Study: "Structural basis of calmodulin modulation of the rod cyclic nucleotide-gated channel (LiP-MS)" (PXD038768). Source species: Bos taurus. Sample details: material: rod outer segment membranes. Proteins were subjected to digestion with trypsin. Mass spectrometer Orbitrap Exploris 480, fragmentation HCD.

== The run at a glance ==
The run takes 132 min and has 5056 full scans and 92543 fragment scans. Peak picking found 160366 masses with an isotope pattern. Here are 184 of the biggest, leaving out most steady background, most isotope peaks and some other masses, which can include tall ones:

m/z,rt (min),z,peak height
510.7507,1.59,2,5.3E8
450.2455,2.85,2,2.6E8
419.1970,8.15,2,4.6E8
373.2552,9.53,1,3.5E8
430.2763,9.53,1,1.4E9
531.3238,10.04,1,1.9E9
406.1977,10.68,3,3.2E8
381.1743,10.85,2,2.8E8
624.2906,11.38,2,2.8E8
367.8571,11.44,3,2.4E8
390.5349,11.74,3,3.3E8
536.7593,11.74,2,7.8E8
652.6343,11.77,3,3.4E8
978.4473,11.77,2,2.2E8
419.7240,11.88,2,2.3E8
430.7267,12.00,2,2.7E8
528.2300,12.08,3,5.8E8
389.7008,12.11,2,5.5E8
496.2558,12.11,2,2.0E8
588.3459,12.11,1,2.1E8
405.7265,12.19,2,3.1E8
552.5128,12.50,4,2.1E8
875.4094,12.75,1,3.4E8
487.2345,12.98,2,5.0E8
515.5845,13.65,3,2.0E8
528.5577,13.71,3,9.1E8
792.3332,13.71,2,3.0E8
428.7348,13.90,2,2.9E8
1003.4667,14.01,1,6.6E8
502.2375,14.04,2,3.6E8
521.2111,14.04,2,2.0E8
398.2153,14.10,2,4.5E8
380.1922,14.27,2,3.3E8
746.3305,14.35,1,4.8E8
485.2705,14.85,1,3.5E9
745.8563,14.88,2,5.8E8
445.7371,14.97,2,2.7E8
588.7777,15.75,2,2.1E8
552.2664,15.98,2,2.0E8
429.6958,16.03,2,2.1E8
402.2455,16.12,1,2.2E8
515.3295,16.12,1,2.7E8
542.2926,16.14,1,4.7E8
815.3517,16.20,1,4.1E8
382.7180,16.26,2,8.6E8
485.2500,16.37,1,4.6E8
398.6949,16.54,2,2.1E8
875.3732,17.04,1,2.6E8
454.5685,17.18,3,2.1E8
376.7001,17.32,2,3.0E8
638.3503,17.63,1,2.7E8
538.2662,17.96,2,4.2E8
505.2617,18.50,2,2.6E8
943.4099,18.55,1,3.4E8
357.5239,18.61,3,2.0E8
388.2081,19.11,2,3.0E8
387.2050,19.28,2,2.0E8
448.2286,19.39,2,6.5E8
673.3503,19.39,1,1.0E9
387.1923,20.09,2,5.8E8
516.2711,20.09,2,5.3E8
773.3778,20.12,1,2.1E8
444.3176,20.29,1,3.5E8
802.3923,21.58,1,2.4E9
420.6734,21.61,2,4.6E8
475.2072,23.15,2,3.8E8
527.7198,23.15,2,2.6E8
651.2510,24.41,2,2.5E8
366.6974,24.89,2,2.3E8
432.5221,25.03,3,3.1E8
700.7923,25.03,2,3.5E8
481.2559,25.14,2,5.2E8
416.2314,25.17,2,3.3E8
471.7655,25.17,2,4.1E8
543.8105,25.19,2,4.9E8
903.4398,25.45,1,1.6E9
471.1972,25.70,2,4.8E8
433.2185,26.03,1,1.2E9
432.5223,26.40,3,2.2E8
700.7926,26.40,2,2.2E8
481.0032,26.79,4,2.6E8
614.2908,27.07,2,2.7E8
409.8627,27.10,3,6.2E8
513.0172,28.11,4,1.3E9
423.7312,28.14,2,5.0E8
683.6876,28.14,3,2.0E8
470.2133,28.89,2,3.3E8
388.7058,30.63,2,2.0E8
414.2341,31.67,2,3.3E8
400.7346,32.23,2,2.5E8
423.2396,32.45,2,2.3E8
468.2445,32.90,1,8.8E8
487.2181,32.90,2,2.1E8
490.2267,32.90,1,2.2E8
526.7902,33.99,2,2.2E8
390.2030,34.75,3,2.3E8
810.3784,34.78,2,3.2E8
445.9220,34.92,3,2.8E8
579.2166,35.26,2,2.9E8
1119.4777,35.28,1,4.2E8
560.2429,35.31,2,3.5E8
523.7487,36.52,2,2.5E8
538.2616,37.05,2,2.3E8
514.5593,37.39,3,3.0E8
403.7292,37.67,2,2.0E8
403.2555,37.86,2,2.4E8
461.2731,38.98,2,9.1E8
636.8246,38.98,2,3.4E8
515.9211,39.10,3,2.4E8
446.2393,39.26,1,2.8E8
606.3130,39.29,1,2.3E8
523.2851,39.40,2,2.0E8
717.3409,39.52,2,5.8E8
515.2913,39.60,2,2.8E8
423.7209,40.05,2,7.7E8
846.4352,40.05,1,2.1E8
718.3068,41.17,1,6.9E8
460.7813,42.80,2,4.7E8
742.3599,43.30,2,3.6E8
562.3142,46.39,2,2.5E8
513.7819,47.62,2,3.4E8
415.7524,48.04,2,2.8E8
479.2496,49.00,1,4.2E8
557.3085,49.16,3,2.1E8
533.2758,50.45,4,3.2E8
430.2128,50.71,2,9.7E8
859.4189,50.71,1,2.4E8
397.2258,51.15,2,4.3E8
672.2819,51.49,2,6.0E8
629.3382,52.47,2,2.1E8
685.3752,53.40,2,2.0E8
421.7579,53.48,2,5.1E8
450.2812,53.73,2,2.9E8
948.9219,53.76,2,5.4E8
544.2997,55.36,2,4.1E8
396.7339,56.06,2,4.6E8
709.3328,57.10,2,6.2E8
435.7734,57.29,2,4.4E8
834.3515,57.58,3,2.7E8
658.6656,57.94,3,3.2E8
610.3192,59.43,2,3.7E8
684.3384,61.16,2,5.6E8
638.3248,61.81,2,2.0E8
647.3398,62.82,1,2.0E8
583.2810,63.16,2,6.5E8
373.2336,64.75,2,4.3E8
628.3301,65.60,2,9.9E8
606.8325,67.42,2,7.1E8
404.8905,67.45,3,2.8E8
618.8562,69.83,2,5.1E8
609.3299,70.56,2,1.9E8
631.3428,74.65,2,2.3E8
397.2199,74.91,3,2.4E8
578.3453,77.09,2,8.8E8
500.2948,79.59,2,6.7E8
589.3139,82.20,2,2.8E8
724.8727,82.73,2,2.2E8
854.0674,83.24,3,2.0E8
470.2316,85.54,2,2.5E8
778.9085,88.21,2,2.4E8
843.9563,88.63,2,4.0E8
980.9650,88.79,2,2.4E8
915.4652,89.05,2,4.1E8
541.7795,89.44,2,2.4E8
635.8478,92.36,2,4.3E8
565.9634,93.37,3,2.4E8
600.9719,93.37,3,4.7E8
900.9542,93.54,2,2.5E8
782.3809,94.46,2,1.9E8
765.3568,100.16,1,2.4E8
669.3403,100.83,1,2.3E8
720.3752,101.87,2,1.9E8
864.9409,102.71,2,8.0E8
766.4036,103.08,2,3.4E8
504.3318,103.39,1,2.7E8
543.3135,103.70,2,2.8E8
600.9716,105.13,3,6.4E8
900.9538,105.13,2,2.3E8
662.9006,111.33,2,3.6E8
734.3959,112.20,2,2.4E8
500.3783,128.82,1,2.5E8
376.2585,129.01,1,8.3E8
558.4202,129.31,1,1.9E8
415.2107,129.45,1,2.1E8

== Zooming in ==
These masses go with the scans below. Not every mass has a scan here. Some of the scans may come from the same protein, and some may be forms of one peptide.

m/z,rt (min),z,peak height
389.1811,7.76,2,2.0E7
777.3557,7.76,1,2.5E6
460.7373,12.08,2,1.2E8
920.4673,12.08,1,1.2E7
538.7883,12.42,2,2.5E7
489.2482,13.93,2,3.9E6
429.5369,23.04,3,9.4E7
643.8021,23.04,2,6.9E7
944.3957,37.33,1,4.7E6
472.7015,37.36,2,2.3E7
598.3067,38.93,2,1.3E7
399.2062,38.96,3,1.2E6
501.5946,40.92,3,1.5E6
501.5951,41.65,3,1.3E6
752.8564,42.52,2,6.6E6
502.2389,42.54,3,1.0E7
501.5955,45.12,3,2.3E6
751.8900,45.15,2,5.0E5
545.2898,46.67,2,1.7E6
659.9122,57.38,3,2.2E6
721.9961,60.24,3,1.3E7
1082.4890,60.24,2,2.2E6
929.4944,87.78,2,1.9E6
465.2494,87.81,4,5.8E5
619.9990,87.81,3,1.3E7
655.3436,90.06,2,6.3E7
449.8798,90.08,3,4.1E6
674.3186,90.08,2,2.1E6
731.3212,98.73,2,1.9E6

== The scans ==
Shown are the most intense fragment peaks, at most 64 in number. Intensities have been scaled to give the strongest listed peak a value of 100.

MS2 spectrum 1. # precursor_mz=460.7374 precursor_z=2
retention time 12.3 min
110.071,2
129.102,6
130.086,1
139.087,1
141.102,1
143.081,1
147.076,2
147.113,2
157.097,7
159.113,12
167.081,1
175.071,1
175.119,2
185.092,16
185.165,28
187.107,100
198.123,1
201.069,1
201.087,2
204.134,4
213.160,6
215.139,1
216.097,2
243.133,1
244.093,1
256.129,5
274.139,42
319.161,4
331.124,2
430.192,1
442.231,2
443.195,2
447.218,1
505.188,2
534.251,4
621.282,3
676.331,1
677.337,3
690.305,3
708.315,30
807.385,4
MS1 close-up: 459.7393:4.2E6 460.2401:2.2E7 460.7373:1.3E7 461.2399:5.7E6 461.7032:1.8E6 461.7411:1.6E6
Peaks accounted for: 147.11 is y1+ +K | 204.13 is y2+ +G | 319.16 is y3+ +D | 447.22 is y4+ +Q | 534.25 is y5+ +S | 621.28 is y6+ +S | 708.32 is y7+ +S | 807.39 is y8+ +V | 213.16 is b2+ +LV | 129.10 is y1-H2O+ | 130.09 is y1-NH3+ | 187.11 is y2-NH3+ | 430.19 is y4-NH3+ | 690.31 is y7-H2O+ | 185.17 is a2+ | 147.08 is internal SS-CO | 175.07 is internal SS | 216.10 is internal SQ | 244.09 is internal QD | 256.13 is internal VSS-H2O | 274.14 is internal VSS | 331.12 is internal SQD
Ranking:
#1 LVSSSQDGK (99%)
From: Guanine nucleotide-binding protein subunit beta-5 (GNB5, A0AAA9TXR3)

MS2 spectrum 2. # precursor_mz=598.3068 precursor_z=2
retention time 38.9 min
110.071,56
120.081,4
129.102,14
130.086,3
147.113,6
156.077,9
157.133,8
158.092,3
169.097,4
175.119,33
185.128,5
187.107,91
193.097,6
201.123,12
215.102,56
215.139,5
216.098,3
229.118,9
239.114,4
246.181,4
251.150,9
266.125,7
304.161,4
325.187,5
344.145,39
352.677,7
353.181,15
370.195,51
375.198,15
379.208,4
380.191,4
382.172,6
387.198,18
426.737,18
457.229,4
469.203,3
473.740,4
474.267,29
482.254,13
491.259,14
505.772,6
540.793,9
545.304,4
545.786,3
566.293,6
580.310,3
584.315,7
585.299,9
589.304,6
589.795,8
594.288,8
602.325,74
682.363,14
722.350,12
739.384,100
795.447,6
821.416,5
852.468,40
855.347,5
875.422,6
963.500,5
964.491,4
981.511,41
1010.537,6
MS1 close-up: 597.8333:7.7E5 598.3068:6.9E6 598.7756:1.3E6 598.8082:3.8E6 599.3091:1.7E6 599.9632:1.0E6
Peaks accounted for: 175.12 is y1+ +R | 304.16 is y2+ +E | 375.20 is y3+ +A | 474.27 is y4+ +V | 602.33 is y5+ +Q | 739.38 is y6+ +H | 370.20 is y6++ | 852.47 is y7+ +L | 426.74 is y7++ | 981.51 is y8+ +E | 491.26 is y8++ | 540.79 is y9++ +V | 215.10 is b2+ +DV | 344.15 is b3+ +E | 457.23 is b4+ +L | 594.29 is b5+ +H | 722.35 is b6+ +Q | 821.42 is b7+ +V | 158.09 is y1-NH3+ | 584.32 is y5-H2O+ | 585.30 is y5-NH3+ | 963.50 is y8-H2O+ | 964.49 is y8-NH3+ | 482.25 is y8-H2O++ | 875.42 is b8-NH3+ | 187.11 is a2+ | 566.29 is a5+ | 589.30 is p-H2O++ | 589.80 is p-NH3++ | 201.12 is internal VE-CO | 229.12 is internal VE | 251.15 is internal LH | 266.13 is internal HQ | 379.21 is internal LHQ | 380.19 is internal ELH | 110.07 is H immonium
Ranking:
#1 DVELHQVAER (99%)
From: Guanine nucleotide-binding protein subunit beta-5 (GNB5, A0AAA9TXR3)

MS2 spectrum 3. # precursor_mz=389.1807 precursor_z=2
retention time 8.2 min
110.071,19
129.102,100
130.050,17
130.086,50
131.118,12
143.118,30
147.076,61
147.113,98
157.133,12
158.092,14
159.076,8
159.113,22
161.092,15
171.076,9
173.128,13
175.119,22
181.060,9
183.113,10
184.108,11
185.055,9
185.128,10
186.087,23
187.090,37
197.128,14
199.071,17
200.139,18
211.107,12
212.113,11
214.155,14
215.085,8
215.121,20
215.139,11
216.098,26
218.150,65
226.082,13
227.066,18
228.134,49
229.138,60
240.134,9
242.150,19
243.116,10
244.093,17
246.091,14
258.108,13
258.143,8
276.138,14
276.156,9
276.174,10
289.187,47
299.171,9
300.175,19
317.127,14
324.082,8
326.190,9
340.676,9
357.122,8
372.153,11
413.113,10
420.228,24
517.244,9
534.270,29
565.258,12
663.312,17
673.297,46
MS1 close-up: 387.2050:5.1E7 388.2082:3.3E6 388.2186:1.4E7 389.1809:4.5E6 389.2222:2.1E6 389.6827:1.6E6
Peaks accounted for: 147.11 is y1+ +K | 218.15 is y2+ +A | 289.19 is y3+ +A | 420.23 is y4+ +M | 534.27 is y5+ +N | 663.31 is y6+ +E | 244.09 is b2+ +NE | 129.10 is y1-H2O+ | 130.09 is y1-NH3+ | 200.14 is y2-H2O+ | 517.24 is y5-NH3+ | 226.08 is b2-H2O+ | 227.07 is b2-NH3+ | 216.10 is a2+ | 317.13 is internal NMA
Ranking:
#1 NENMAAK (99%)
From: Guanine nucleotide-binding protein subunit beta-5 (GNB5, A0AAA9TXR3)

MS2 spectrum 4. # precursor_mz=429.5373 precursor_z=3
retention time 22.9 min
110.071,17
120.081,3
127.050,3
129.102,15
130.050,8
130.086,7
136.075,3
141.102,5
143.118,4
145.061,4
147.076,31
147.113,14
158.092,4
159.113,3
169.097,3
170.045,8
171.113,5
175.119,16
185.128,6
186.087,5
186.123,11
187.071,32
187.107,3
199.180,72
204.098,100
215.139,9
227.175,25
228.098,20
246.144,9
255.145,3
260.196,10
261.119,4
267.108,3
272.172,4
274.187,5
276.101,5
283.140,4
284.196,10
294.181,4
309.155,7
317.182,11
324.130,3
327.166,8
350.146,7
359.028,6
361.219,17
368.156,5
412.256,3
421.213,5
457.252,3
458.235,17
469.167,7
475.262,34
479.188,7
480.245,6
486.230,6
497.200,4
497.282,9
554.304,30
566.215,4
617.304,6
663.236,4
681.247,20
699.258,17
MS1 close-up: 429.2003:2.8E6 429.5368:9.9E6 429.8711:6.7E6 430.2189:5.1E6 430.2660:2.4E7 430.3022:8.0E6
Peaks accounted for: 175.12 is y1+ +R | 274.19 is y2+ +V | 361.22 is y3+ +S | 475.26 is y4+ +N | 368.16 is b3+ +ETH | 497.20 is b4+ +E | 699.26 is b6+ +SD | 158.09 is y1-NH3+ | 457.25 is y4-H2O+ | 458.24 is y4-NH3+ | 350.15 is b3-H2O+ | 479.19 is b4-H2O+ | 566.22 is b5-H2O+ | 681.25 is b6-H2O+ | 469.17 is internal HESD | 110.07 is H immonium
Ranking:
#1 ETHESDINSVR (99%)
From: Guanine nucleotide-binding protein subunit beta-5 (GNB5, A0AAA9TXR3)

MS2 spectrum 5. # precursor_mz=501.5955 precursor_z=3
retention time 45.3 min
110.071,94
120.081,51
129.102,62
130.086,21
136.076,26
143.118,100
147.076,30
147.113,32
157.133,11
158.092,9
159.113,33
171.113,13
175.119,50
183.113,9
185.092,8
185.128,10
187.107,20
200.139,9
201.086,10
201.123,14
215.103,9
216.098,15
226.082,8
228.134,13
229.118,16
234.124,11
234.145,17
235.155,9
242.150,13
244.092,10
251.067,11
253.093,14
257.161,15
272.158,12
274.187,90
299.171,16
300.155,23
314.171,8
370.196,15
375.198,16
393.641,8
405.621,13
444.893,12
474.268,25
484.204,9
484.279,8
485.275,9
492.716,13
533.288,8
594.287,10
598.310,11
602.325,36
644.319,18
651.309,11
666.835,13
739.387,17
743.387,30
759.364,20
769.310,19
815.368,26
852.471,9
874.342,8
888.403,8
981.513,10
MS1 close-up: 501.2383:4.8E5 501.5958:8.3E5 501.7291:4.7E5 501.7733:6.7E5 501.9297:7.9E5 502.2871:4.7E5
Compared with scan 2, the neutral mass is about 307.17 Da heavier. Recurring here: that scan's y1+, y3+, y4+, y5+, y6+, y6++, y7+ and y8+. Moved by the same mass: scan 2's b3+ to 651.31 (b5+ here).
Peaks accounted for: 175.12 is y1+ +R | 375.20 is y3+ +AE | 474.27 is y4+ +V | 602.33 is y5+ +Q | 739.39 is y6+ +H | 370.20 is y6++ | 852.47 is y7+ +L | 981.51 is y8+ +E | 598.31 is y10++ +DV | 666.84 is y11++ +H | 444.89 is y11+++ | 171.11 is b1+ +(+57.02)-L | 651.31 is b5+ | 158.09 is y1-NH3+ | 143.12 is a1+ | 299.17 is internal QVA | 300.16 is internal VAE | 110.07 is H immonium
Ranking:
#1 (+57.02)-LHDVELHQVAER (85%)
From: Guanine nucleotide-binding protein subunit beta-5 (GNB5, A0AAA9TXR3)

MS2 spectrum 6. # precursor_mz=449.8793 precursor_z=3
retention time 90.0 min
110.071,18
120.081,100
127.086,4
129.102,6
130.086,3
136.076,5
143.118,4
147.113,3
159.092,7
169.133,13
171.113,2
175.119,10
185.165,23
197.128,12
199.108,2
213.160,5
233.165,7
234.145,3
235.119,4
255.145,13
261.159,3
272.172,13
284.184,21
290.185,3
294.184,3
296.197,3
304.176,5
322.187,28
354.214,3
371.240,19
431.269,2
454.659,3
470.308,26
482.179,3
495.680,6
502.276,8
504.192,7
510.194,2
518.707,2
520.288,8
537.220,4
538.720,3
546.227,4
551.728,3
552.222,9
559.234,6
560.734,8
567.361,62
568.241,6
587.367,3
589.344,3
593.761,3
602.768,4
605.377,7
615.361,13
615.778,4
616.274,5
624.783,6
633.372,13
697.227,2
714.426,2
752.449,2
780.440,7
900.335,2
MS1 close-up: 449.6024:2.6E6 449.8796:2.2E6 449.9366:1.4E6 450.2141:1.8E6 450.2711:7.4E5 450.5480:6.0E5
Peaks accounted for: 147.11 is y1+ +K | 261.16 is y2+ +N | 518.71 is y8++ | 568.24 is y9++ +V | 624.78 is y10++ +I | 213.16 is b2+ +VI | 129.10 is y1-H2O+ | 130.09 is y1-NH3+ | 510.19 is y8-NH3++ | 559.23 is y9-H2O++ | 615.78 is y10-H2O++ | 616.27 is y10-NH3++ | 185.17 is a2+ | 120.08 is F immonium | 159.09 is W immonium
Ranking:
#1 VIVWDSFTTNK and a calcium ion in place of two protons (+37.947 Da), position not fixed by the fragments (35%)
From: Guanine nucleotide-binding protein subunit beta-5 (GNB5, A0AAA9TXR3), if the peptide is right

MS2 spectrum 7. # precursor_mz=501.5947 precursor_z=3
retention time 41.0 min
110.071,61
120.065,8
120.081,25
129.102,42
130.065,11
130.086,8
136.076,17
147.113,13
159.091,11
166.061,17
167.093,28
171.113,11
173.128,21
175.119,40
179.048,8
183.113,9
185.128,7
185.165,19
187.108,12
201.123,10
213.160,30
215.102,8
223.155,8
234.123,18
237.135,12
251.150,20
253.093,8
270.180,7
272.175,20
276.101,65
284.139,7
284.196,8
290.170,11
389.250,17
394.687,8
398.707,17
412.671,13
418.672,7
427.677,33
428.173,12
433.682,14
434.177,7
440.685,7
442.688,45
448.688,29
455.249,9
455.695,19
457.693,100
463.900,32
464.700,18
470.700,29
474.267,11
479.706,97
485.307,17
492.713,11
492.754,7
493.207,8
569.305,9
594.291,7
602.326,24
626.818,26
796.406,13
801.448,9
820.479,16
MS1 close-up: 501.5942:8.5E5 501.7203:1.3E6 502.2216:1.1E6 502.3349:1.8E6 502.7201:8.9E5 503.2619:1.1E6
Same precursor as scan 5, but 4 min earlier. A modification may sit on another residue here, which would move the fragments between the two sites. The peaks in common include scan 5's y1+, y4+ and y5+.
Peaks accounted for: 175.12 is y1+ +R | 474.27 is y4+ +VAE | 602.33 is y5+ +Q | 796.41 is y6+ +H(+57.02) | 398.71 is y6++ | 455.25 is y7++ +L | 569.31 is y9++ +VE | 626.82 is y10++ +D | 463.90 is y11+++ +H | 251.15 is b2+ +LH | 594.29 is b5+ +DVE | 223.16 is a2+ | 110.07 is H immonium
Ranking:
#1 LHDVELH(+57.02)QVAER (90%)
From: Guanine nucleotide-binding protein subunit beta-5 (GNB5, A0AAA9TXR3)

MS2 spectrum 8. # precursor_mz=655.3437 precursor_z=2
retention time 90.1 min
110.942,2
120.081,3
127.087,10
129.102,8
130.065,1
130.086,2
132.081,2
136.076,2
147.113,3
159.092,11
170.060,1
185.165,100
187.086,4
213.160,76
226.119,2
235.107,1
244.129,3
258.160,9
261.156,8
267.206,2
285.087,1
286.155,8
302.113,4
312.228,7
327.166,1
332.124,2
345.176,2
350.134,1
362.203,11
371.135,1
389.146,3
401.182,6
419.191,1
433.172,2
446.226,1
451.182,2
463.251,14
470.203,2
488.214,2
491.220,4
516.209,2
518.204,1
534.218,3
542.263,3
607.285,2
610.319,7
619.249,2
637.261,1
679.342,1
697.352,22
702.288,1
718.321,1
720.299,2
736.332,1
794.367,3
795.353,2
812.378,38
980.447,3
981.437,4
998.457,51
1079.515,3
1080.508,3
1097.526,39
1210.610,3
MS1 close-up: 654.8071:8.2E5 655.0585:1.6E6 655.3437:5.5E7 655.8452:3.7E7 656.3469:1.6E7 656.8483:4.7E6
Peaks accounted for: 147.11 is y1+ +K | 261.16 is y2+ +N | 362.20 is y3+ +T | 463.25 is y4+ +T | 610.32 is y5+ +F | 697.35 is y6+ +S | 812.38 is y7+ +D | 998.46 is y8+ +W | 1097.53 is y9+ +V | 1210.61 is y10+ +I | 213.16 is b2+ +VI | 312.23 is b3+ +V | 129.10 is y1-H2O+ | 130.09 is y1-NH3+ | 244.13 is y2-NH3+ | 345.18 is y3-NH3+ | 446.23 is y4-NH3+ | 679.34 is y6-H2O+ | 794.37 is y7-H2O+ | 795.35 is y7-NH3+ | 980.45 is y8-H2O+ | 981.44 is y8-NH3+ | 491.22 is y8-NH3++ | 1079.52 is y9-H2O+ | 1080.51 is y9-NH3+ | 185.17 is a2+ | 235.11 is internal SF | 258.16 is internal VW-CO | 286.16 is internal VW | 302.11 is internal WD | 332.12 is internal DSF-H2O | 350.13 is internal DSF | 371.14 is internal WDS-H2O | 389.15 is internal WDS | 401.18 is internal VWD | 451.18 is internal DSFT | 488.21 is internal VWDS | 120.08 is F immonium | 159.09 is W immonium
Ranking:
#1 VIVWDSFTTNK (99%)
From: Guanine nucleotide-binding protein subunit beta-5 (GNB5, A0AAA9TXR3)

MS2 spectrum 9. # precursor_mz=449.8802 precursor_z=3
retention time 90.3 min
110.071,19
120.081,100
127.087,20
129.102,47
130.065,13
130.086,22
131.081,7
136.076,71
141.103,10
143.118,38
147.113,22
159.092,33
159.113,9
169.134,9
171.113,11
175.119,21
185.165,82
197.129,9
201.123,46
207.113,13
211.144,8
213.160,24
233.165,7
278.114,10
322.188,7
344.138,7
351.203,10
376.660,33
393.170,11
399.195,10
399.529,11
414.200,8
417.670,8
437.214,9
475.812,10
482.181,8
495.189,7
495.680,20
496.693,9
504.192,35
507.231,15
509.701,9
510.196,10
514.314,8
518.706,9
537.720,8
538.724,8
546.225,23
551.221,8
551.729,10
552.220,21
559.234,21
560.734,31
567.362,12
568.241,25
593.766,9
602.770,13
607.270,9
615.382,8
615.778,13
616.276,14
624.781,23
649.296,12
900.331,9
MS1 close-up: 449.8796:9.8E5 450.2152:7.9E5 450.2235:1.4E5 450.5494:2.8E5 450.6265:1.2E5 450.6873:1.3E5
Peaks accounted for: 147.11 is y1+ +K | 131.08 is y2++ +N | 518.71 is y8++ | 568.24 is y9++ +V | 624.78 is y10++ +I | 213.16 is b2+ +VI | 129.10 is y1-H2O+ | 130.09 is y1-NH3+ | 509.70 is y8-H2O++ | 510.20 is y8-NH3++ | 559.23 is y9-H2O++ | 615.78 is y10-H2O++ | 185.17 is a2+ | 120.08 is F immonium | 159.09 is W immonium | 616.28 is y10-H2O++ M+1
Ranking:
#1 VIVWDSFTTNK plus a calcium ion in place of two protons (+37.947 Da), site not determined (90%)
From: Guanine nucleotide-binding protein subunit beta-5 (GNB5, A0AAA9TXR3)

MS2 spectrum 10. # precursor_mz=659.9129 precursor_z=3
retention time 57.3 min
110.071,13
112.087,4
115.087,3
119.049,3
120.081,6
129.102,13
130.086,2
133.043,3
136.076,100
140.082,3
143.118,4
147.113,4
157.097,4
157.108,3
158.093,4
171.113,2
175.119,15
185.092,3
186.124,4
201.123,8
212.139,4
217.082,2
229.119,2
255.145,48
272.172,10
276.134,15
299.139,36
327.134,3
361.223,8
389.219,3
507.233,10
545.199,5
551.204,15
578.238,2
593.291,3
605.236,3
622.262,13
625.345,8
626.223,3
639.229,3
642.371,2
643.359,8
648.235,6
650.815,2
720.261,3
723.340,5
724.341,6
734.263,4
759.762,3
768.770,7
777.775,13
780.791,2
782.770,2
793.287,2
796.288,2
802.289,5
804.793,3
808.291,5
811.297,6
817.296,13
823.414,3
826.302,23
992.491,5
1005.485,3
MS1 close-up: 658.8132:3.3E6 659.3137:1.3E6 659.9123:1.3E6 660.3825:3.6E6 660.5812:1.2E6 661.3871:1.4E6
Peaks accounted for: 175.12 is y1+ +R | 507.23 is y4+ +ATC(+57.02) | 622.26 is y5+ +D | 648.24 is y12++ | 734.26 is y14++ +GD | 777.78 is y15++ +S | 826.30 is y16++ +P | 551.20 is y16+++ | 327.13 is b2+ +YY | 157.11 is y1-H2O+ | 158.09 is y1-NH3+ | 605.24 is y5-NH3+ | 639.23 is y12-H2O++ | 768.77 is y15-H2O++ | 817.30 is y16-H2O++ | 299.14 is a2+ | 157.10 is internal PS-CO | 185.09 is internal PS | 112.09 is R-NH3 immonium | 120.08 is F immonium | 133.04 is C(cam) immonium | 136.08 is Y immonium
Ranking:
#1 YYPSGDAFASGSDDATC(+57.02)R plus a calcium ion in place of two protons (+37.947 Da), site not determined (40%)
From: Guanine nucleotide-binding protein subunit beta-5 (GNB5, A0AAA9TXR3), if the peptide is right

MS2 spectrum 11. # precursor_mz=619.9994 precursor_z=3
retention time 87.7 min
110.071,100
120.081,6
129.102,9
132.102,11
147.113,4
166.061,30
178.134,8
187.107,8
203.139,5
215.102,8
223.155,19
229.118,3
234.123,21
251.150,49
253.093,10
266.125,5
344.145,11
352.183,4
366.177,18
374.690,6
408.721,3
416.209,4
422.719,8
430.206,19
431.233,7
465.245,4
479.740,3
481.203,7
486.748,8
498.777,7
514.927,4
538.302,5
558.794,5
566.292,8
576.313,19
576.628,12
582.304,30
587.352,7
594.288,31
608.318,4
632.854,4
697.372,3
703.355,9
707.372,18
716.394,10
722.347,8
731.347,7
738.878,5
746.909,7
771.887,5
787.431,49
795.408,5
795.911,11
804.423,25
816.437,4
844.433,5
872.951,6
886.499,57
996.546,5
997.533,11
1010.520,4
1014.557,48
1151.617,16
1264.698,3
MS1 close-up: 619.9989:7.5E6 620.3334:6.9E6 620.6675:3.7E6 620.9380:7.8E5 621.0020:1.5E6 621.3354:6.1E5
Compared with scan 7, this peptide measures about 355.21 Da heavier. Shared peaks include scan 7's b2+ and b5+. Moved by the same mass, divided by the ion's charge: that scan's y6+ to 1151.62 (y10+ here), y6++ to 576.31 (y10++ here), y7++ to 632.85 (y11++ here), y9++ to 746.91 (y13++ here), y10++ to 804.42 (y14++ here).
Peaks accounted for: 132.10 is y1+ +L | 203.14 is y2+ +A | 587.35 is y5+ +RVE | 716.39 is y6+ +E | 787.43 is y7+ +A | 886.50 is y8+ +V | 1014.56 is y9+ +Q | 1151.62 is y10+ +H | 576.31 is y10++ | 1264.70 is y11+ +L | 632.85 is y11++ | 697.37 is y12++ +E | 746.91 is y13++ +V | 804.42 is y14++ +D | 872.95 is y15++ +H | 582.30 is y15+++ | 251.15 is b2+ +LH | 366.18 is b3+ +D | 465.25 is b4+ +V | 594.29 is b5+ +E | 707.37 is b6+ +L | 844.43 is b7+ +H | 422.72 is b7++ | 486.75 is b8++ +Q | 996.55 is y9-H2O+ | 997.53 is y9-NH3+ | 498.78 is y9-H2O++ | 795.91 is y14-NH3++ | 223.16 is a2+ | 566.29 is a5+ | 816.44 is a7+ | 187.11 is internal DV-CO | 215.10 is internal DV | 229.12 is internal VE | 253.09 is internal HD | 266.13 is internal HQ | 344.15 is internal DVE | 481.20 is internal HDVE | 110.07 is H immonium
Ranking:
#1 LHDVELHQVAERVEAL (99%)
From: Guanine nucleotide-binding protein subunit beta-5 (GNB5, A0AAA9TXR3)

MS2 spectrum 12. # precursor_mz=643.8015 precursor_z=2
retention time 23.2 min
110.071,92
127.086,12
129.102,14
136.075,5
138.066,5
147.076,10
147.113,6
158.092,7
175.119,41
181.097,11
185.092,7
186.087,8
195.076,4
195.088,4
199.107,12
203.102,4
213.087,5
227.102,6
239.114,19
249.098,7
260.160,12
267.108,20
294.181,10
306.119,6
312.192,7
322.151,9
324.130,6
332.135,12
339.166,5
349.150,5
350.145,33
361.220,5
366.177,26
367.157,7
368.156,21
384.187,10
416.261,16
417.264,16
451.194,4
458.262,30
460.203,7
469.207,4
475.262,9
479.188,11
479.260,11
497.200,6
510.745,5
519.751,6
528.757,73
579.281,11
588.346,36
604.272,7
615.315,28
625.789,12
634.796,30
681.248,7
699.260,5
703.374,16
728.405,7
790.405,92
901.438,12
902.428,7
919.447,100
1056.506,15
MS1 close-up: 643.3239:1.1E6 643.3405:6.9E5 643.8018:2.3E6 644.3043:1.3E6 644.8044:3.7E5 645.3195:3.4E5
The same neutral mass as scan 4, in a different charge state and at about the same time. The peaks in common include that scan's b3+, b4+, b6+, y1+, y3+ and y4+.
Peaks accounted for: 175.12 is y1+ +R | 361.22 is y3+ +SV | 475.26 is y4+ +N | 588.35 is y5+ +I | 703.37 is y6+ +D | 790.41 is y7+ +S | 919.45 is y8+ +E | 1056.51 is y9+ +H | 528.76 is y9++ | 579.28 is y10++ +T | 368.16 is b3+ +ETH | 497.20 is b4+ +E | 699.26 is b6+ +SD | 158.09 is y1-NH3+ | 901.44 is y8-H2O+ | 902.43 is y8-NH3+ | 519.75 is y9-H2O++ | 213.09 is b2-H2O+ | 350.15 is b3-H2O+ | 479.19 is b4-H2O+ | 681.25 is b6-H2O+ | 203.10 is a2+ | 469.21 is a4+ | 634.80 is p-H2O++ | 239.11 is internal TH | 249.10 is internal HE-H2O | 267.11 is internal HE | 110.07 is H immonium
Ranking:
#1 ETHESDINSVR (99%)
From: Guanine nucleotide-binding protein subunit beta-5 (GNB5, A0AAA9TXR3)

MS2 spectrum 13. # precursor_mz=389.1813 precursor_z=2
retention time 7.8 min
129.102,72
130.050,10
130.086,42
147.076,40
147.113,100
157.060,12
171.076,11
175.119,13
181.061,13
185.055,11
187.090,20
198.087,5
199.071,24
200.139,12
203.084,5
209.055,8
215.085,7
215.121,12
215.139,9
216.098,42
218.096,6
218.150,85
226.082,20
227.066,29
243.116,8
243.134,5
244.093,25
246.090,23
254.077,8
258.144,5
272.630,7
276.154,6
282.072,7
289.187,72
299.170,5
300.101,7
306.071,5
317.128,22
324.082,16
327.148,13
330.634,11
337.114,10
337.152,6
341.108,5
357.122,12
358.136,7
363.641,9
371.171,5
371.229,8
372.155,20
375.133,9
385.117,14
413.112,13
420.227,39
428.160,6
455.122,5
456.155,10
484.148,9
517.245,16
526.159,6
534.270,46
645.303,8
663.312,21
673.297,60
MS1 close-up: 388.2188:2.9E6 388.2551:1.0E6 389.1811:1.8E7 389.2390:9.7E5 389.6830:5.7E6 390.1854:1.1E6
The same precursor as scan 3 and at about the same time. Recurring here: scan 3's b2+, y1+, y2+, y3+, y4+, y5+ and y6+.
Peaks accounted for: 147.11 is y1+ +K | 218.15 is y2+ +A | 289.19 is y3+ +A | 420.23 is y4+ +M | 534.27 is y5+ +N | 663.31 is y6+ +E | 244.09 is b2+ +NE | 358.14 is b3+ +N | 129.10 is y1-H2O+ | 130.09 is y1-NH3+ | 200.14 is y2-H2O+ | 517.25 is y5-NH3+ | 645.30 is y6-H2O+ | 226.08 is b2-H2O+ | 227.07 is b2-NH3+ | 341.11 is b3-NH3+ | 216.10 is a2+ | 203.08 is internal MA | 218.10 is internal NM-CO | 246.09 is internal NM | 317.13 is internal NMA | 357.12 is internal ENM-H2O | 375.13 is internal ENM
Ranking:
#1 NENMAAK (99%)
From: Guanine nucleotide-binding protein subunit beta-5 (GNB5, A0AAA9TXR3)

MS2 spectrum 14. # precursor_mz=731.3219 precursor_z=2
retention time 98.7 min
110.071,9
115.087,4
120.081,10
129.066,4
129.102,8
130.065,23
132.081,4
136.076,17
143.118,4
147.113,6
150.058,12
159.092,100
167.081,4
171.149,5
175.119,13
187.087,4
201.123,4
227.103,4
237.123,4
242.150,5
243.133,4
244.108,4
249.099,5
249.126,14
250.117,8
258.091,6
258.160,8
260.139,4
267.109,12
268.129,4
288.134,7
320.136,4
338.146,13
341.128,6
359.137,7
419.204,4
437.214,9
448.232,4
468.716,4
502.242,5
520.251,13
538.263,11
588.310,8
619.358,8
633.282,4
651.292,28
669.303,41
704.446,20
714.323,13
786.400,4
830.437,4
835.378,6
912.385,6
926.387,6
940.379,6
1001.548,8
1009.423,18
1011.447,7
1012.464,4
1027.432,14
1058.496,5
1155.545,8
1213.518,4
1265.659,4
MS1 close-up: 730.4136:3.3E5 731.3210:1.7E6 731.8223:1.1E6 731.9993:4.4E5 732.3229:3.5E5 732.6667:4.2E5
Peaks accounted for: 150.06 is y1+ +M | 249.13 is y2+ +V | 267.11 is b2+ +EH | 338.15 is b3+ +A | 437.21 is b4+ +V | 538.26 is b5+ +T | 669.30 is b6+ +M | 926.39 is b8+ +PC(+57.02) | 1027.43 is b9+ +T | 1213.52 is b10+ +W | 249.10 is b2-H2O+ | 320.14 is b3-H2O+ | 419.20 is b4-H2O+ | 520.25 is b5-H2O+ | 651.29 is b6-H2O+ | 1009.42 is b9-H2O+ | 201.12 is internal VT | 258.09 is internal PC(+57.02) | 260.14 is internal TW-CO | 288.13 is internal TW | 341.13 is internal PC(+57.02)T-H2O | 359.14 is internal PC(+57.02)T | 110.07 is H immonium | 159.09 is W immonium
Ranking:
#1 EHAVTMPC(+57.02)TWVM (99%)
From: Guanine nucleotide-binding protein subunit beta-5 (GNB5, A0AAA9TXR3)

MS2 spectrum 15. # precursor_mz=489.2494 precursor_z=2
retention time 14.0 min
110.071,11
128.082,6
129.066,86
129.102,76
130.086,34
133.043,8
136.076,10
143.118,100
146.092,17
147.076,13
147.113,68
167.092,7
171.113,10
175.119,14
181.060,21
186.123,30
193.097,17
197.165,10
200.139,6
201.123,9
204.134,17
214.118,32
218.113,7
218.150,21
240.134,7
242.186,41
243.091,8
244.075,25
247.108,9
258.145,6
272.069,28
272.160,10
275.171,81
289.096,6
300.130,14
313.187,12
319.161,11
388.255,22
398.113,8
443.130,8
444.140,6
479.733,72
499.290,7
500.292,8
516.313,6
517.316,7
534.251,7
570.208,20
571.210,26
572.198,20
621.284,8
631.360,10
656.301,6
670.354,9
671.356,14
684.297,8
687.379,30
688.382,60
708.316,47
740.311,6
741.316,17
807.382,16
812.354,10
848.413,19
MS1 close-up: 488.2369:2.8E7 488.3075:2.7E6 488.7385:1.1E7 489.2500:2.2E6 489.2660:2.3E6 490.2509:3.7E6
Relative to scan 1, the neutral mass is about 57.02 Da heavier. Shared peaks include scan 1's y1+, y2+, y3+, y5+, y6+, y7+ and y8+.
Peaks accounted for: 147.11 is y1+ +K | 204.13 is y2+ +G | 319.16 is y3+ +D | 534.25 is y5+ +SQ | 621.28 is y6+ +S | 708.32 is y7+ +S | 807.38 is y8+ +V | 171.11 is b1+ +(+57.02)-L | 129.10 is y1-H2O+ | 130.09 is y1-NH3+ | 186.12 is y2-H2O+ | 143.12 is a1+ | 242.19 is a2+
Ranking:
#1 (+57.02)-LVSSSQDGK (90%)
From: Guanine nucleotide-binding protein subunit beta-5 (GNB5, A0AAA9TXR3)

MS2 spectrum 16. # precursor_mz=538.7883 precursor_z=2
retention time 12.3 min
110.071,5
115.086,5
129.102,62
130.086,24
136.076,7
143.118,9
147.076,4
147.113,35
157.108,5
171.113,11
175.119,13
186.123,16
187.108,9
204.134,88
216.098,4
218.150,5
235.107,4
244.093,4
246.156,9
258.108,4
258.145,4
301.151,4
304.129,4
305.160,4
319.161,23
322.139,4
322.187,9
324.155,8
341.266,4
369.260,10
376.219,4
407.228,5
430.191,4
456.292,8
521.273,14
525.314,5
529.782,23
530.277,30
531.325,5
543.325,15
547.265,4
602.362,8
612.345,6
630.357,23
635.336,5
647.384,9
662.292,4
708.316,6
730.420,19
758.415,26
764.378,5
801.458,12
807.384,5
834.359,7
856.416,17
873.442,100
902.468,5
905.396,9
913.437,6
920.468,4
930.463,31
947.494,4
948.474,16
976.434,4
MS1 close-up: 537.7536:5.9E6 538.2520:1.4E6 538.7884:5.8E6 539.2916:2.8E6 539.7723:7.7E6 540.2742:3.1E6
Compared with scan 15, the neutral mass is about 99.08 Da heavier. Shared peaks include scan 15's y1+, y2+, y3+, y7+ and y8+.
Peaks accounted for: 147.11 is y1+ +K | 204.13 is y2+ +G | 319.16 is y3+ +D | 708.32 is y7+ | 807.38 is y8+ +V | 920.47 is y9+ +L | 369.26 is b3+ +RLV | 456.29 is b4+ +S | 543.33 is b5+ +S | 630.36 is b6+ +S | 758.42 is b7+ +Q | 873.44 is b8+ +D | 930.46 is b9+ +G | 129.10 is y1-H2O+ | 130.09 is y1-NH3+ | 186.12 is y2-H2O+ | 187.11 is y2-NH3+ | 301.15 is y3-H2O+ | 430.19 is y4-NH3+ | 525.31 is b5-H2O+ | 612.35 is b6-H2O+ | 856.42 is b8-NH3+ | 913.44 is b9-NH3+ | 341.27 is a3+ | 602.36 is a6+ | 730.42 is a7+ | 902.47 is a9+ | 529.78 is p-H2O++ | 530.28 is p-NH3++ | 216.10 is internal SQ | 244.09 is internal QD
Ranking:
#1 RLVSSSQDGK (99%)
From: Guanine nucleotide-binding protein subunit beta-5 (GNB5, A0AAA9TXR3)

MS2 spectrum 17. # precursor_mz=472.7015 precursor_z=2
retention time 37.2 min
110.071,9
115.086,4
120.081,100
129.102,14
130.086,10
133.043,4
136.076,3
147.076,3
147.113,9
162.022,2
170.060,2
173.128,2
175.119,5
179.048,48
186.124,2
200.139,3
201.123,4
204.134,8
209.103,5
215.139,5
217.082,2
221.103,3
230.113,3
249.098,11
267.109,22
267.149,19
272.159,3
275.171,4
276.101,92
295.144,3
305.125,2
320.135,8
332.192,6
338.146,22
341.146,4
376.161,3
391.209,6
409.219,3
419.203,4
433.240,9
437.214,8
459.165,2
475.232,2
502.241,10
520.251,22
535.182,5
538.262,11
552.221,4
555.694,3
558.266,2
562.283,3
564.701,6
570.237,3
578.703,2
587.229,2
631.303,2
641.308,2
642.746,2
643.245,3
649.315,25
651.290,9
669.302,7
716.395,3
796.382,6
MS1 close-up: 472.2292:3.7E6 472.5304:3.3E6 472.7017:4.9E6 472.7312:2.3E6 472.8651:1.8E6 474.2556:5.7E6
Against scan 14, this peptide measures about 517.24 Da lighter. The peaks in common include that scan's b2+, b3+, b4+, b5+ and b6+.
Peaks accounted for: 179.05 is y1+ +C(+57.02) | 276.10 is y2+ +P | 267.11 is b2+ +EH | 338.15 is b3+ +A | 437.21 is b4+ +V | 538.26 is b5+ +T | 669.30 is b6+ +M | 249.10 is b2-H2O+ | 320.14 is b3-H2O+ | 419.20 is b4-H2O+ | 520.25 is b5-H2O+ | 651.29 is b6-H2O+ | 409.22 is a4+ | 641.31 is a6+ | 173.13 is internal VT-CO | 201.12 is internal VT | 209.10 is internal HA | 272.16 is internal AVT | 110.07 is H immonium | 133.04 is C(cam) immonium
Ranking:
#1 EHAVTMPC(+57.02) (99%)
From: Guanine nucleotide-binding protein subunit beta-5 (GNB5, A0AAA9TXR3)

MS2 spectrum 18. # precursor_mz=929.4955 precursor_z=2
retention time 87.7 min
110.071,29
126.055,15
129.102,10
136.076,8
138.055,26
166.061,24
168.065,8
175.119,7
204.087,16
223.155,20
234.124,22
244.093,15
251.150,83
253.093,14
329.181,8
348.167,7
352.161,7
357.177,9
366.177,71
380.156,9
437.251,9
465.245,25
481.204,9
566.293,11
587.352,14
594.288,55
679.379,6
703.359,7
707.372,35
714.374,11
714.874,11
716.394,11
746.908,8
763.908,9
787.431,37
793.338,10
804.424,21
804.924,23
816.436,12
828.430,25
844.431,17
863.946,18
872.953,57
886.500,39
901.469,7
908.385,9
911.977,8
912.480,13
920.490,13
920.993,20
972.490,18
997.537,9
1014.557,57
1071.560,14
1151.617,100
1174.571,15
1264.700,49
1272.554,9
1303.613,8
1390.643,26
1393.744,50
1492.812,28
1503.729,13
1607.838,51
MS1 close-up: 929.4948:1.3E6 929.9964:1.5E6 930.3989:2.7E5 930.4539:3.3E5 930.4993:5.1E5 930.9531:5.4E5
The same neutral mass as scan 11, in a different charge state and at about the same time. The peaks in common include scan 11's y7+, y8+, y9+, y10+, y11+, y13++, y14++ and y15++.
Peaks accounted for: 587.35 is y5+ | 716.39 is y6+ +E | 787.43 is y7+ +A | 886.50 is y8+ +V | 1014.56 is y9+ +Q | 1151.62 is y10+ +H | 1264.70 is y11+ +L | 1393.74 is y12+ +E | 1492.81 is y13+ +V | 746.91 is y13++ | 1607.84 is y14+ +D | 804.42 is y14++ | 872.95 is y15++ +H | 251.15 is b2+ +LH | 366.18 is b3+ +D | 465.25 is b4+ +V | 594.29 is b5+ +E | 707.37 is b6+ +L | 844.43 is b7+ +H | 972.49 is b8+ +Q | 1071.56 is b9+ +V | 714.37 is b12++ +AER | 763.91 is b13++ +V | 828.43 is b14++ +E | 863.95 is b15++ +A | 997.54 is y9-NH3+ | 348.17 is b3-H2O+ | 223.16 is a2+ | 437.25 is a4+ | 566.29 is a5+ | 679.38 is a6+ | 816.44 is a7+ | 920.49 is p-H2O++ | 253.09 is internal HD | 352.16 is internal HDV | 481.20 is internal HDVE | 110.07 is H immonium | 714.87 is b12++ M+1 | 804.92 is y14++ M+1 | 920.99 is p-H2O++ M+1
Ranking:
#1 LHDVELHQVAERVEAL (99%)
From: Guanine nucleotide-binding protein subunit beta-5 (GNB5, A0AAA9TXR3)

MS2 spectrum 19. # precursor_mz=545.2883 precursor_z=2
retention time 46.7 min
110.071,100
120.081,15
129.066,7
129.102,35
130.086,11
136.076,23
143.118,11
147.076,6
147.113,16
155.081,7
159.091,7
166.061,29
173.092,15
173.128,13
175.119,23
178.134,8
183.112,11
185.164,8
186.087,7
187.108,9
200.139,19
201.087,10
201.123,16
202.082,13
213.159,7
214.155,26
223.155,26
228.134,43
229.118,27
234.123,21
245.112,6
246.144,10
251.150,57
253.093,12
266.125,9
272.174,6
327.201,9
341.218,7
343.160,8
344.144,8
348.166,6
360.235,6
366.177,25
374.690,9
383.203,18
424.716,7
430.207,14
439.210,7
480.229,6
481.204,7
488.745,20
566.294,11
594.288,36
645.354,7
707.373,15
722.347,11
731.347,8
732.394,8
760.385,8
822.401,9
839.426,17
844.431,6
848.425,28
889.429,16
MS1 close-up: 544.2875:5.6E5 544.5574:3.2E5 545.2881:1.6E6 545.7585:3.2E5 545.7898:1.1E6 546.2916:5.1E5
Against scan 7, the neutral mass is about 413.20 Da lighter. The peaks in common include scan 7's b2+ and b5+. Shifted by that mass: scan 7's y6+ to 383.20 (y3+ here).
Peaks accounted for: 246.14 is y2+ +QV | 383.20 is y3+ +H | 839.43 is y7+ | 488.75 is y8++ +H | 251.15 is b2+ +LH | 366.18 is b3+ +D | 594.29 is b5+ +VE | 707.37 is b6+ +L | 844.43 is b7+ +H | 228.13 is y2-H2O+ | 229.12 is y2-NH3+ | 822.40 is y7-NH3+ | 480.23 is y8-NH3++ | 348.17 is b3-H2O+ | 223.16 is a2+ | 566.29 is a5+ | 344.14 is internal DVE | 481.20 is internal HDVE | 110.07 is H immonium
Ranking:
#1 LHDVELHQV (99%)
From: Guanine nucleotide-binding protein subunit beta-5 (GNB5, A0AAA9TXR3)

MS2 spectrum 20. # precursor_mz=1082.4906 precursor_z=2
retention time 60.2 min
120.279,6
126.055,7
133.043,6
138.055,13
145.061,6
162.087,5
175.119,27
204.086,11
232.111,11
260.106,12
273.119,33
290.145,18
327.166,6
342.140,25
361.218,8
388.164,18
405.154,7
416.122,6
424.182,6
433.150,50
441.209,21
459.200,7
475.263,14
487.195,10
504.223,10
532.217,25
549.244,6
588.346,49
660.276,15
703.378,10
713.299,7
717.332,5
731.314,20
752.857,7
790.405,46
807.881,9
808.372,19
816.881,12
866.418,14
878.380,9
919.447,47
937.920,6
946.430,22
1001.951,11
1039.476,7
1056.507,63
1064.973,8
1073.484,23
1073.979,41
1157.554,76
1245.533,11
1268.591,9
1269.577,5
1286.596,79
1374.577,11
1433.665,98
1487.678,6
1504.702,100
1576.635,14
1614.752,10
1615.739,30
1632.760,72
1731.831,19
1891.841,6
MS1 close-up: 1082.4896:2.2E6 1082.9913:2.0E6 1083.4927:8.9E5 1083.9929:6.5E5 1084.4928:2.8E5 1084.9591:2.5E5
Relative to scan 4, the neutral mass is about 877.38 Da heavier. The peaks in common include scan 4's y1+, y3+ and y4+. Shifted by that mass: scan 4's b3+ to 1245.53 (b11+ here), b4+ to 1374.58 (b12+ here), b6+ to 1576.64 (b14+ here).
Peaks accounted for: 175.12 is y1+ +R | 361.22 is y3+ +SV | 475.26 is y4+ +N | 588.35 is y5+ +I | 703.38 is y6+ +D | 790.41 is y7+ +S | 919.45 is y8+ +E | 1056.51 is y9+ +H | 1157.55 is y10+ +T | 1286.60 is y11+ +E | 1433.67 is y12+ +F | 717.33 is y12++ | 1504.70 is y13+ +A | 752.86 is y13++ | 1632.76 is y14+ +Q | 816.88 is y14++ | 1731.83 is y15+ +V | 866.42 is y15++ | 946.43 is y16++ +C(+57.02) | 145.06 is b2+ +SG | 273.12 is b3+ +Q | 433.15 is b4+ +C(+57.02) | 532.22 is b5+ +V | 660.28 is b6+ +Q | 731.31 is b7+ +A | 878.38 is b8+ +F | 1245.53 is b11+ +ETH | 1374.58 is b12+ +E | 1576.64 is b14+ +SD | 1039.48 is y9-NH3+ | 1268.59 is y11-H2O+ | 1269.58 is y11-NH3+ | 1487.68 is y13-NH3+ | 1614.75 is y14-H2O+ | 1615.74 is y14-NH3+ | 807.88 is y14-H2O++ | 808.37 is y14-NH3++ | 937.92 is y16-NH3++ | 1001.95 is y17-NH3++ | 416.12 is b4-NH3+ | 713.30 is b7-H2O+ | 405.15 is a4+ | 504.22 is a5+ | 1073.48 is p-H2O++ | 1073.98 is p-NH3++ | 232.11 is internal C(+57.02)V-CO | 260.11 is internal C(+57.02)V | 388.16 is internal QC(+57.02)V | 459.20 is internal C(+57.02)VQA | 133.04 is C(cam) immonium
Ranking:
#1 SGQC(+57.02)VQAFETHESDINSVR (99%)
From: Guanine nucleotide-binding protein subunit beta-5 (GNB5, A0AAA9TXR3)

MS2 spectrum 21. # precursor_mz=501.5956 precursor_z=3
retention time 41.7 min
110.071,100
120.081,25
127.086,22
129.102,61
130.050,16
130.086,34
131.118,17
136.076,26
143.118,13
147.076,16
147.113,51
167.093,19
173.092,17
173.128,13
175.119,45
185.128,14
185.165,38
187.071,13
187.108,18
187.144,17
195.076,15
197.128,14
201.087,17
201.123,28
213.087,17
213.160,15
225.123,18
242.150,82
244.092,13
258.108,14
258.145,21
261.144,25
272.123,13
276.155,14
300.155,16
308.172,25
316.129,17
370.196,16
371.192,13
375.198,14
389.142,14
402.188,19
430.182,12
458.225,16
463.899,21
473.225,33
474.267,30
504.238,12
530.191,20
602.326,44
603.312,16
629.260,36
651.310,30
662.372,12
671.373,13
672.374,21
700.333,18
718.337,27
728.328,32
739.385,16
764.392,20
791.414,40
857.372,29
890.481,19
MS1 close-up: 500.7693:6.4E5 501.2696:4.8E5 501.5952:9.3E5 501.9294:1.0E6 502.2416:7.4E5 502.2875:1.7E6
The same precursor as scan 5, but 4 min earlier. A modification may sit on another residue here, which would move the fragments between the two sites. Recurring here: that scan's b5+, y1+, y3+, y4+, y5+, y6+ and y6++.
Peaks accounted for: 175.12 is y1+ +R | 375.20 is y3+ +AE | 474.27 is y4+ +V | 602.33 is y5+ +Q | 739.39 is y6+ +H | 370.20 is y6++ | 463.90 is y11+++ | 308.17 is b2+ +LH(+57.02) | 651.31 is b5+ +DVE | 764.39 is b6+ +L | 300.16 is internal VAE | 110.07 is H immonium
Ranking:
#1 LH(+57.02)DVELHQVAER (50%)
#2 (+57.02)-LHDVELHQVAER (20%)
The fragments leave the site open.
From: Guanine nucleotide-binding protein subunit beta-5 (GNB5, A0AAA9TXR3), if the peptide is right

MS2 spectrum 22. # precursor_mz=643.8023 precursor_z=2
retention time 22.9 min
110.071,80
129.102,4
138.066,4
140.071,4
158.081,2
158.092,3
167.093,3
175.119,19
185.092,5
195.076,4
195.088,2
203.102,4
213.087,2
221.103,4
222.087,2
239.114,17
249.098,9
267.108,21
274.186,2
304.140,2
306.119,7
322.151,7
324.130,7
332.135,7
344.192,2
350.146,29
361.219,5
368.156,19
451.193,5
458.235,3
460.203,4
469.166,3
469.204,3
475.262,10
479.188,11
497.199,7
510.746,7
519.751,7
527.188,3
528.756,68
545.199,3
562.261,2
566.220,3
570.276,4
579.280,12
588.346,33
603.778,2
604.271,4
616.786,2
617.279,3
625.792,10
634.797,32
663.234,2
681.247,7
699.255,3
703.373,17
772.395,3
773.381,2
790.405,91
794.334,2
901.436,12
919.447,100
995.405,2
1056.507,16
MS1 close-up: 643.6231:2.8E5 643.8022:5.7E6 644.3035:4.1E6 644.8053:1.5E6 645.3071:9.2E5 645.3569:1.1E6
Same neutral mass as scan 4, in a different charge state and at about the same time. Shared peaks include that scan's b3+, b4+, b6+, y1+, y2+, y3+ and y4+.
Peaks accounted for: 175.12 is y1+ +R | 274.19 is y2+ +V | 361.22 is y3+ +S | 475.26 is y4+ +N | 588.35 is y5+ +I | 703.37 is y6+ +D | 790.41 is y7+ +S | 919.45 is y8+ +E | 1056.51 is y9+ +H | 528.76 is y9++ | 579.28 is y10++ +T | 368.16 is b3+ +ETH | 497.20 is b4+ +E | 699.26 is b6+ +SD | 158.09 is y1-NH3+ | 344.19 is y3-NH3+ | 458.24 is y4-NH3+ | 772.40 is y7-H2O+ | 773.38 is y7-NH3+ | 901.44 is y8-H2O+ | 519.75 is y9-H2O++ | 570.28 is y10-H2O++ | 213.09 is b2-H2O+ | 350.15 is b3-H2O+ | 479.19 is b4-H2O+ | 566.22 is b5-H2O+ | 681.25 is b6-H2O+ | 794.33 is b7-H2O+ | 995.41 is b9-H2O+ | 203.10 is a2+ | 469.20 is a4+ | 634.80 is p-H2O++ | 221.10 is internal TH-H2O | 239.11 is internal TH | 249.10 is internal HE-H2O | 267.11 is internal HE | 469.17 is internal HESD | 110.07 is H immonium
Ranking:
#1 ETHESDINSVR (99%)
From: Guanine nucleotide-binding protein subunit beta-5 (GNB5, A0AAA9TXR3)

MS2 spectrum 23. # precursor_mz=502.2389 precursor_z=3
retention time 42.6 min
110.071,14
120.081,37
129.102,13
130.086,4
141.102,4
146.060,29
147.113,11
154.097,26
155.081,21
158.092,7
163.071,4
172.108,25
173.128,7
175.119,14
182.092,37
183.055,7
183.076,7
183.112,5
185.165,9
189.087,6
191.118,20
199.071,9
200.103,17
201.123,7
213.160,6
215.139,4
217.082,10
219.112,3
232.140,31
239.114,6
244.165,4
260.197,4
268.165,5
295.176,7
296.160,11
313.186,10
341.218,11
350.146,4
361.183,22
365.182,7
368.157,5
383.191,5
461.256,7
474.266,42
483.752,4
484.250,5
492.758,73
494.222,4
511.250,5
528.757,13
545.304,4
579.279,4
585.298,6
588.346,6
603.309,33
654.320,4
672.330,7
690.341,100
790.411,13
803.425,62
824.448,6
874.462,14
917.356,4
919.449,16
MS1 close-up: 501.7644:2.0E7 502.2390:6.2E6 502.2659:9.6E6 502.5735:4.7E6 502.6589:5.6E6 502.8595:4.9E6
Against scan 22, this peptide measures about 218.10 Da heavier. Shared peaks include that scan's y1+, y5+, y7+, y8+, y9++ and y10++. Moved by the same mass: that scan's b6+ to 917.36 (b8+ here).
Peaks accounted for: 175.12 is y1+ +R | 588.35 is y5+ | 790.41 is y7+ +SD | 919.45 is y8+ +E | 528.76 is y9++ +H | 579.28 is y10++ +T | 219.11 is b2+ +AF | 917.36 is b8+ | 158.09 is y1-NH3+ | 172.11 is y3-H2O++ | 191.12 is a2+ | 110.07 is H immonium | 120.08 is F immonium
Ranking:
#1 AFETHESDINSVR (95%)
From: Guanine nucleotide-binding protein subunit beta-5 (GNB5, A0AAA9TXR3)

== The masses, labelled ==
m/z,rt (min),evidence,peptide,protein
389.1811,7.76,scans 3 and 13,NENMAAK,GNB5
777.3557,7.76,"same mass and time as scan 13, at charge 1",NENMAAK,GNB5
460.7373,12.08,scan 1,LVSSSQDGK,GNB5
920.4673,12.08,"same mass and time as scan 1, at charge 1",LVSSSQDGK,GNB5
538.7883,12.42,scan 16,RLVSSSQDGK,GNB5
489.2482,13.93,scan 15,(+57.02)-LVSSSQDGK,GNB5
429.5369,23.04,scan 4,ETHESDINSVR,GNB5
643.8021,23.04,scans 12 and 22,ETHESDINSVR,GNB5
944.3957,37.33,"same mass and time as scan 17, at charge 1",EHAVTMPC(+57.02),GNB5
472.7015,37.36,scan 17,EHAVTMPC(+57.02),GNB5
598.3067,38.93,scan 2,DVELHQVAER,GNB5
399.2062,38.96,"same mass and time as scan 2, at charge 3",DVELHQVAER,GNB5
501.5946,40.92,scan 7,LHDVELH(+57.02)QVAER,GNB5
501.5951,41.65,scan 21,LH(+57.02)DVELHQVAER (uncertain),"GNB5, if the peptide is right"
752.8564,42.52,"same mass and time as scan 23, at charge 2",AFETHESDINSVR,GNB5
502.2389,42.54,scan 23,AFETHESDINSVR,GNB5
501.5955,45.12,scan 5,(+57.02)-LHDVELHQVAER,GNB5
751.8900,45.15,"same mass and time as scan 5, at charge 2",(+57.02)-LHDVELHQVAER,GNB5
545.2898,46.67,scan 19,LHDVELHQV,GNB5
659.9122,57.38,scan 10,"YYPSGDAFASGSDDATC(+57.02)R plus a calcium ion in place of two protons (+37.947 Da), site not determined (only a guess)","GNB5, if the peptide is right"
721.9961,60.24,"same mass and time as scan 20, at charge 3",SGQC(+57.02)VQAFETHESDINSVR,GNB5
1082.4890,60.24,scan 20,SGQC(+57.02)VQAFETHESDINSVR,GNB5
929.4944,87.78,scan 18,LHDVELHQVAERVEAL,GNB5
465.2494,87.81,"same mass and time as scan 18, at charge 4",LHDVELHQVAERVEAL,GNB5
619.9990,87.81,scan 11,LHDVELHQVAERVEAL,GNB5
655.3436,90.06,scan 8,VIVWDSFTTNK,GNB5
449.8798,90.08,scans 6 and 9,VIVWDSFTTNK + a calcium ion in place of two protons (+37.947 Da) (site open),GNB5
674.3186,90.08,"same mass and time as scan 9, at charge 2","VIVWDSFTTNK, carrying a calcium ion in place of two protons (+37.947 Da) at an undetermined site",GNB5
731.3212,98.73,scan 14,EHAVTMPC(+57.02)TWVM,GNB5

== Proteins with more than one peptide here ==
- Scans 1, 2, 3, 4, 5, 7, 8, 9, 11, 12, 13, 14, 15, 16, 17, 18, 19, 20, 22 and 23: 13 peptides of Guanine nucleotide-binding protein subunit beta-5 (GNB5, A0AAA9TXR3). These scans cover residues 74-89, 118-150, 180-186 and 269-287 of its 394 residues. Scans 6, 10 and 21 may belong here too.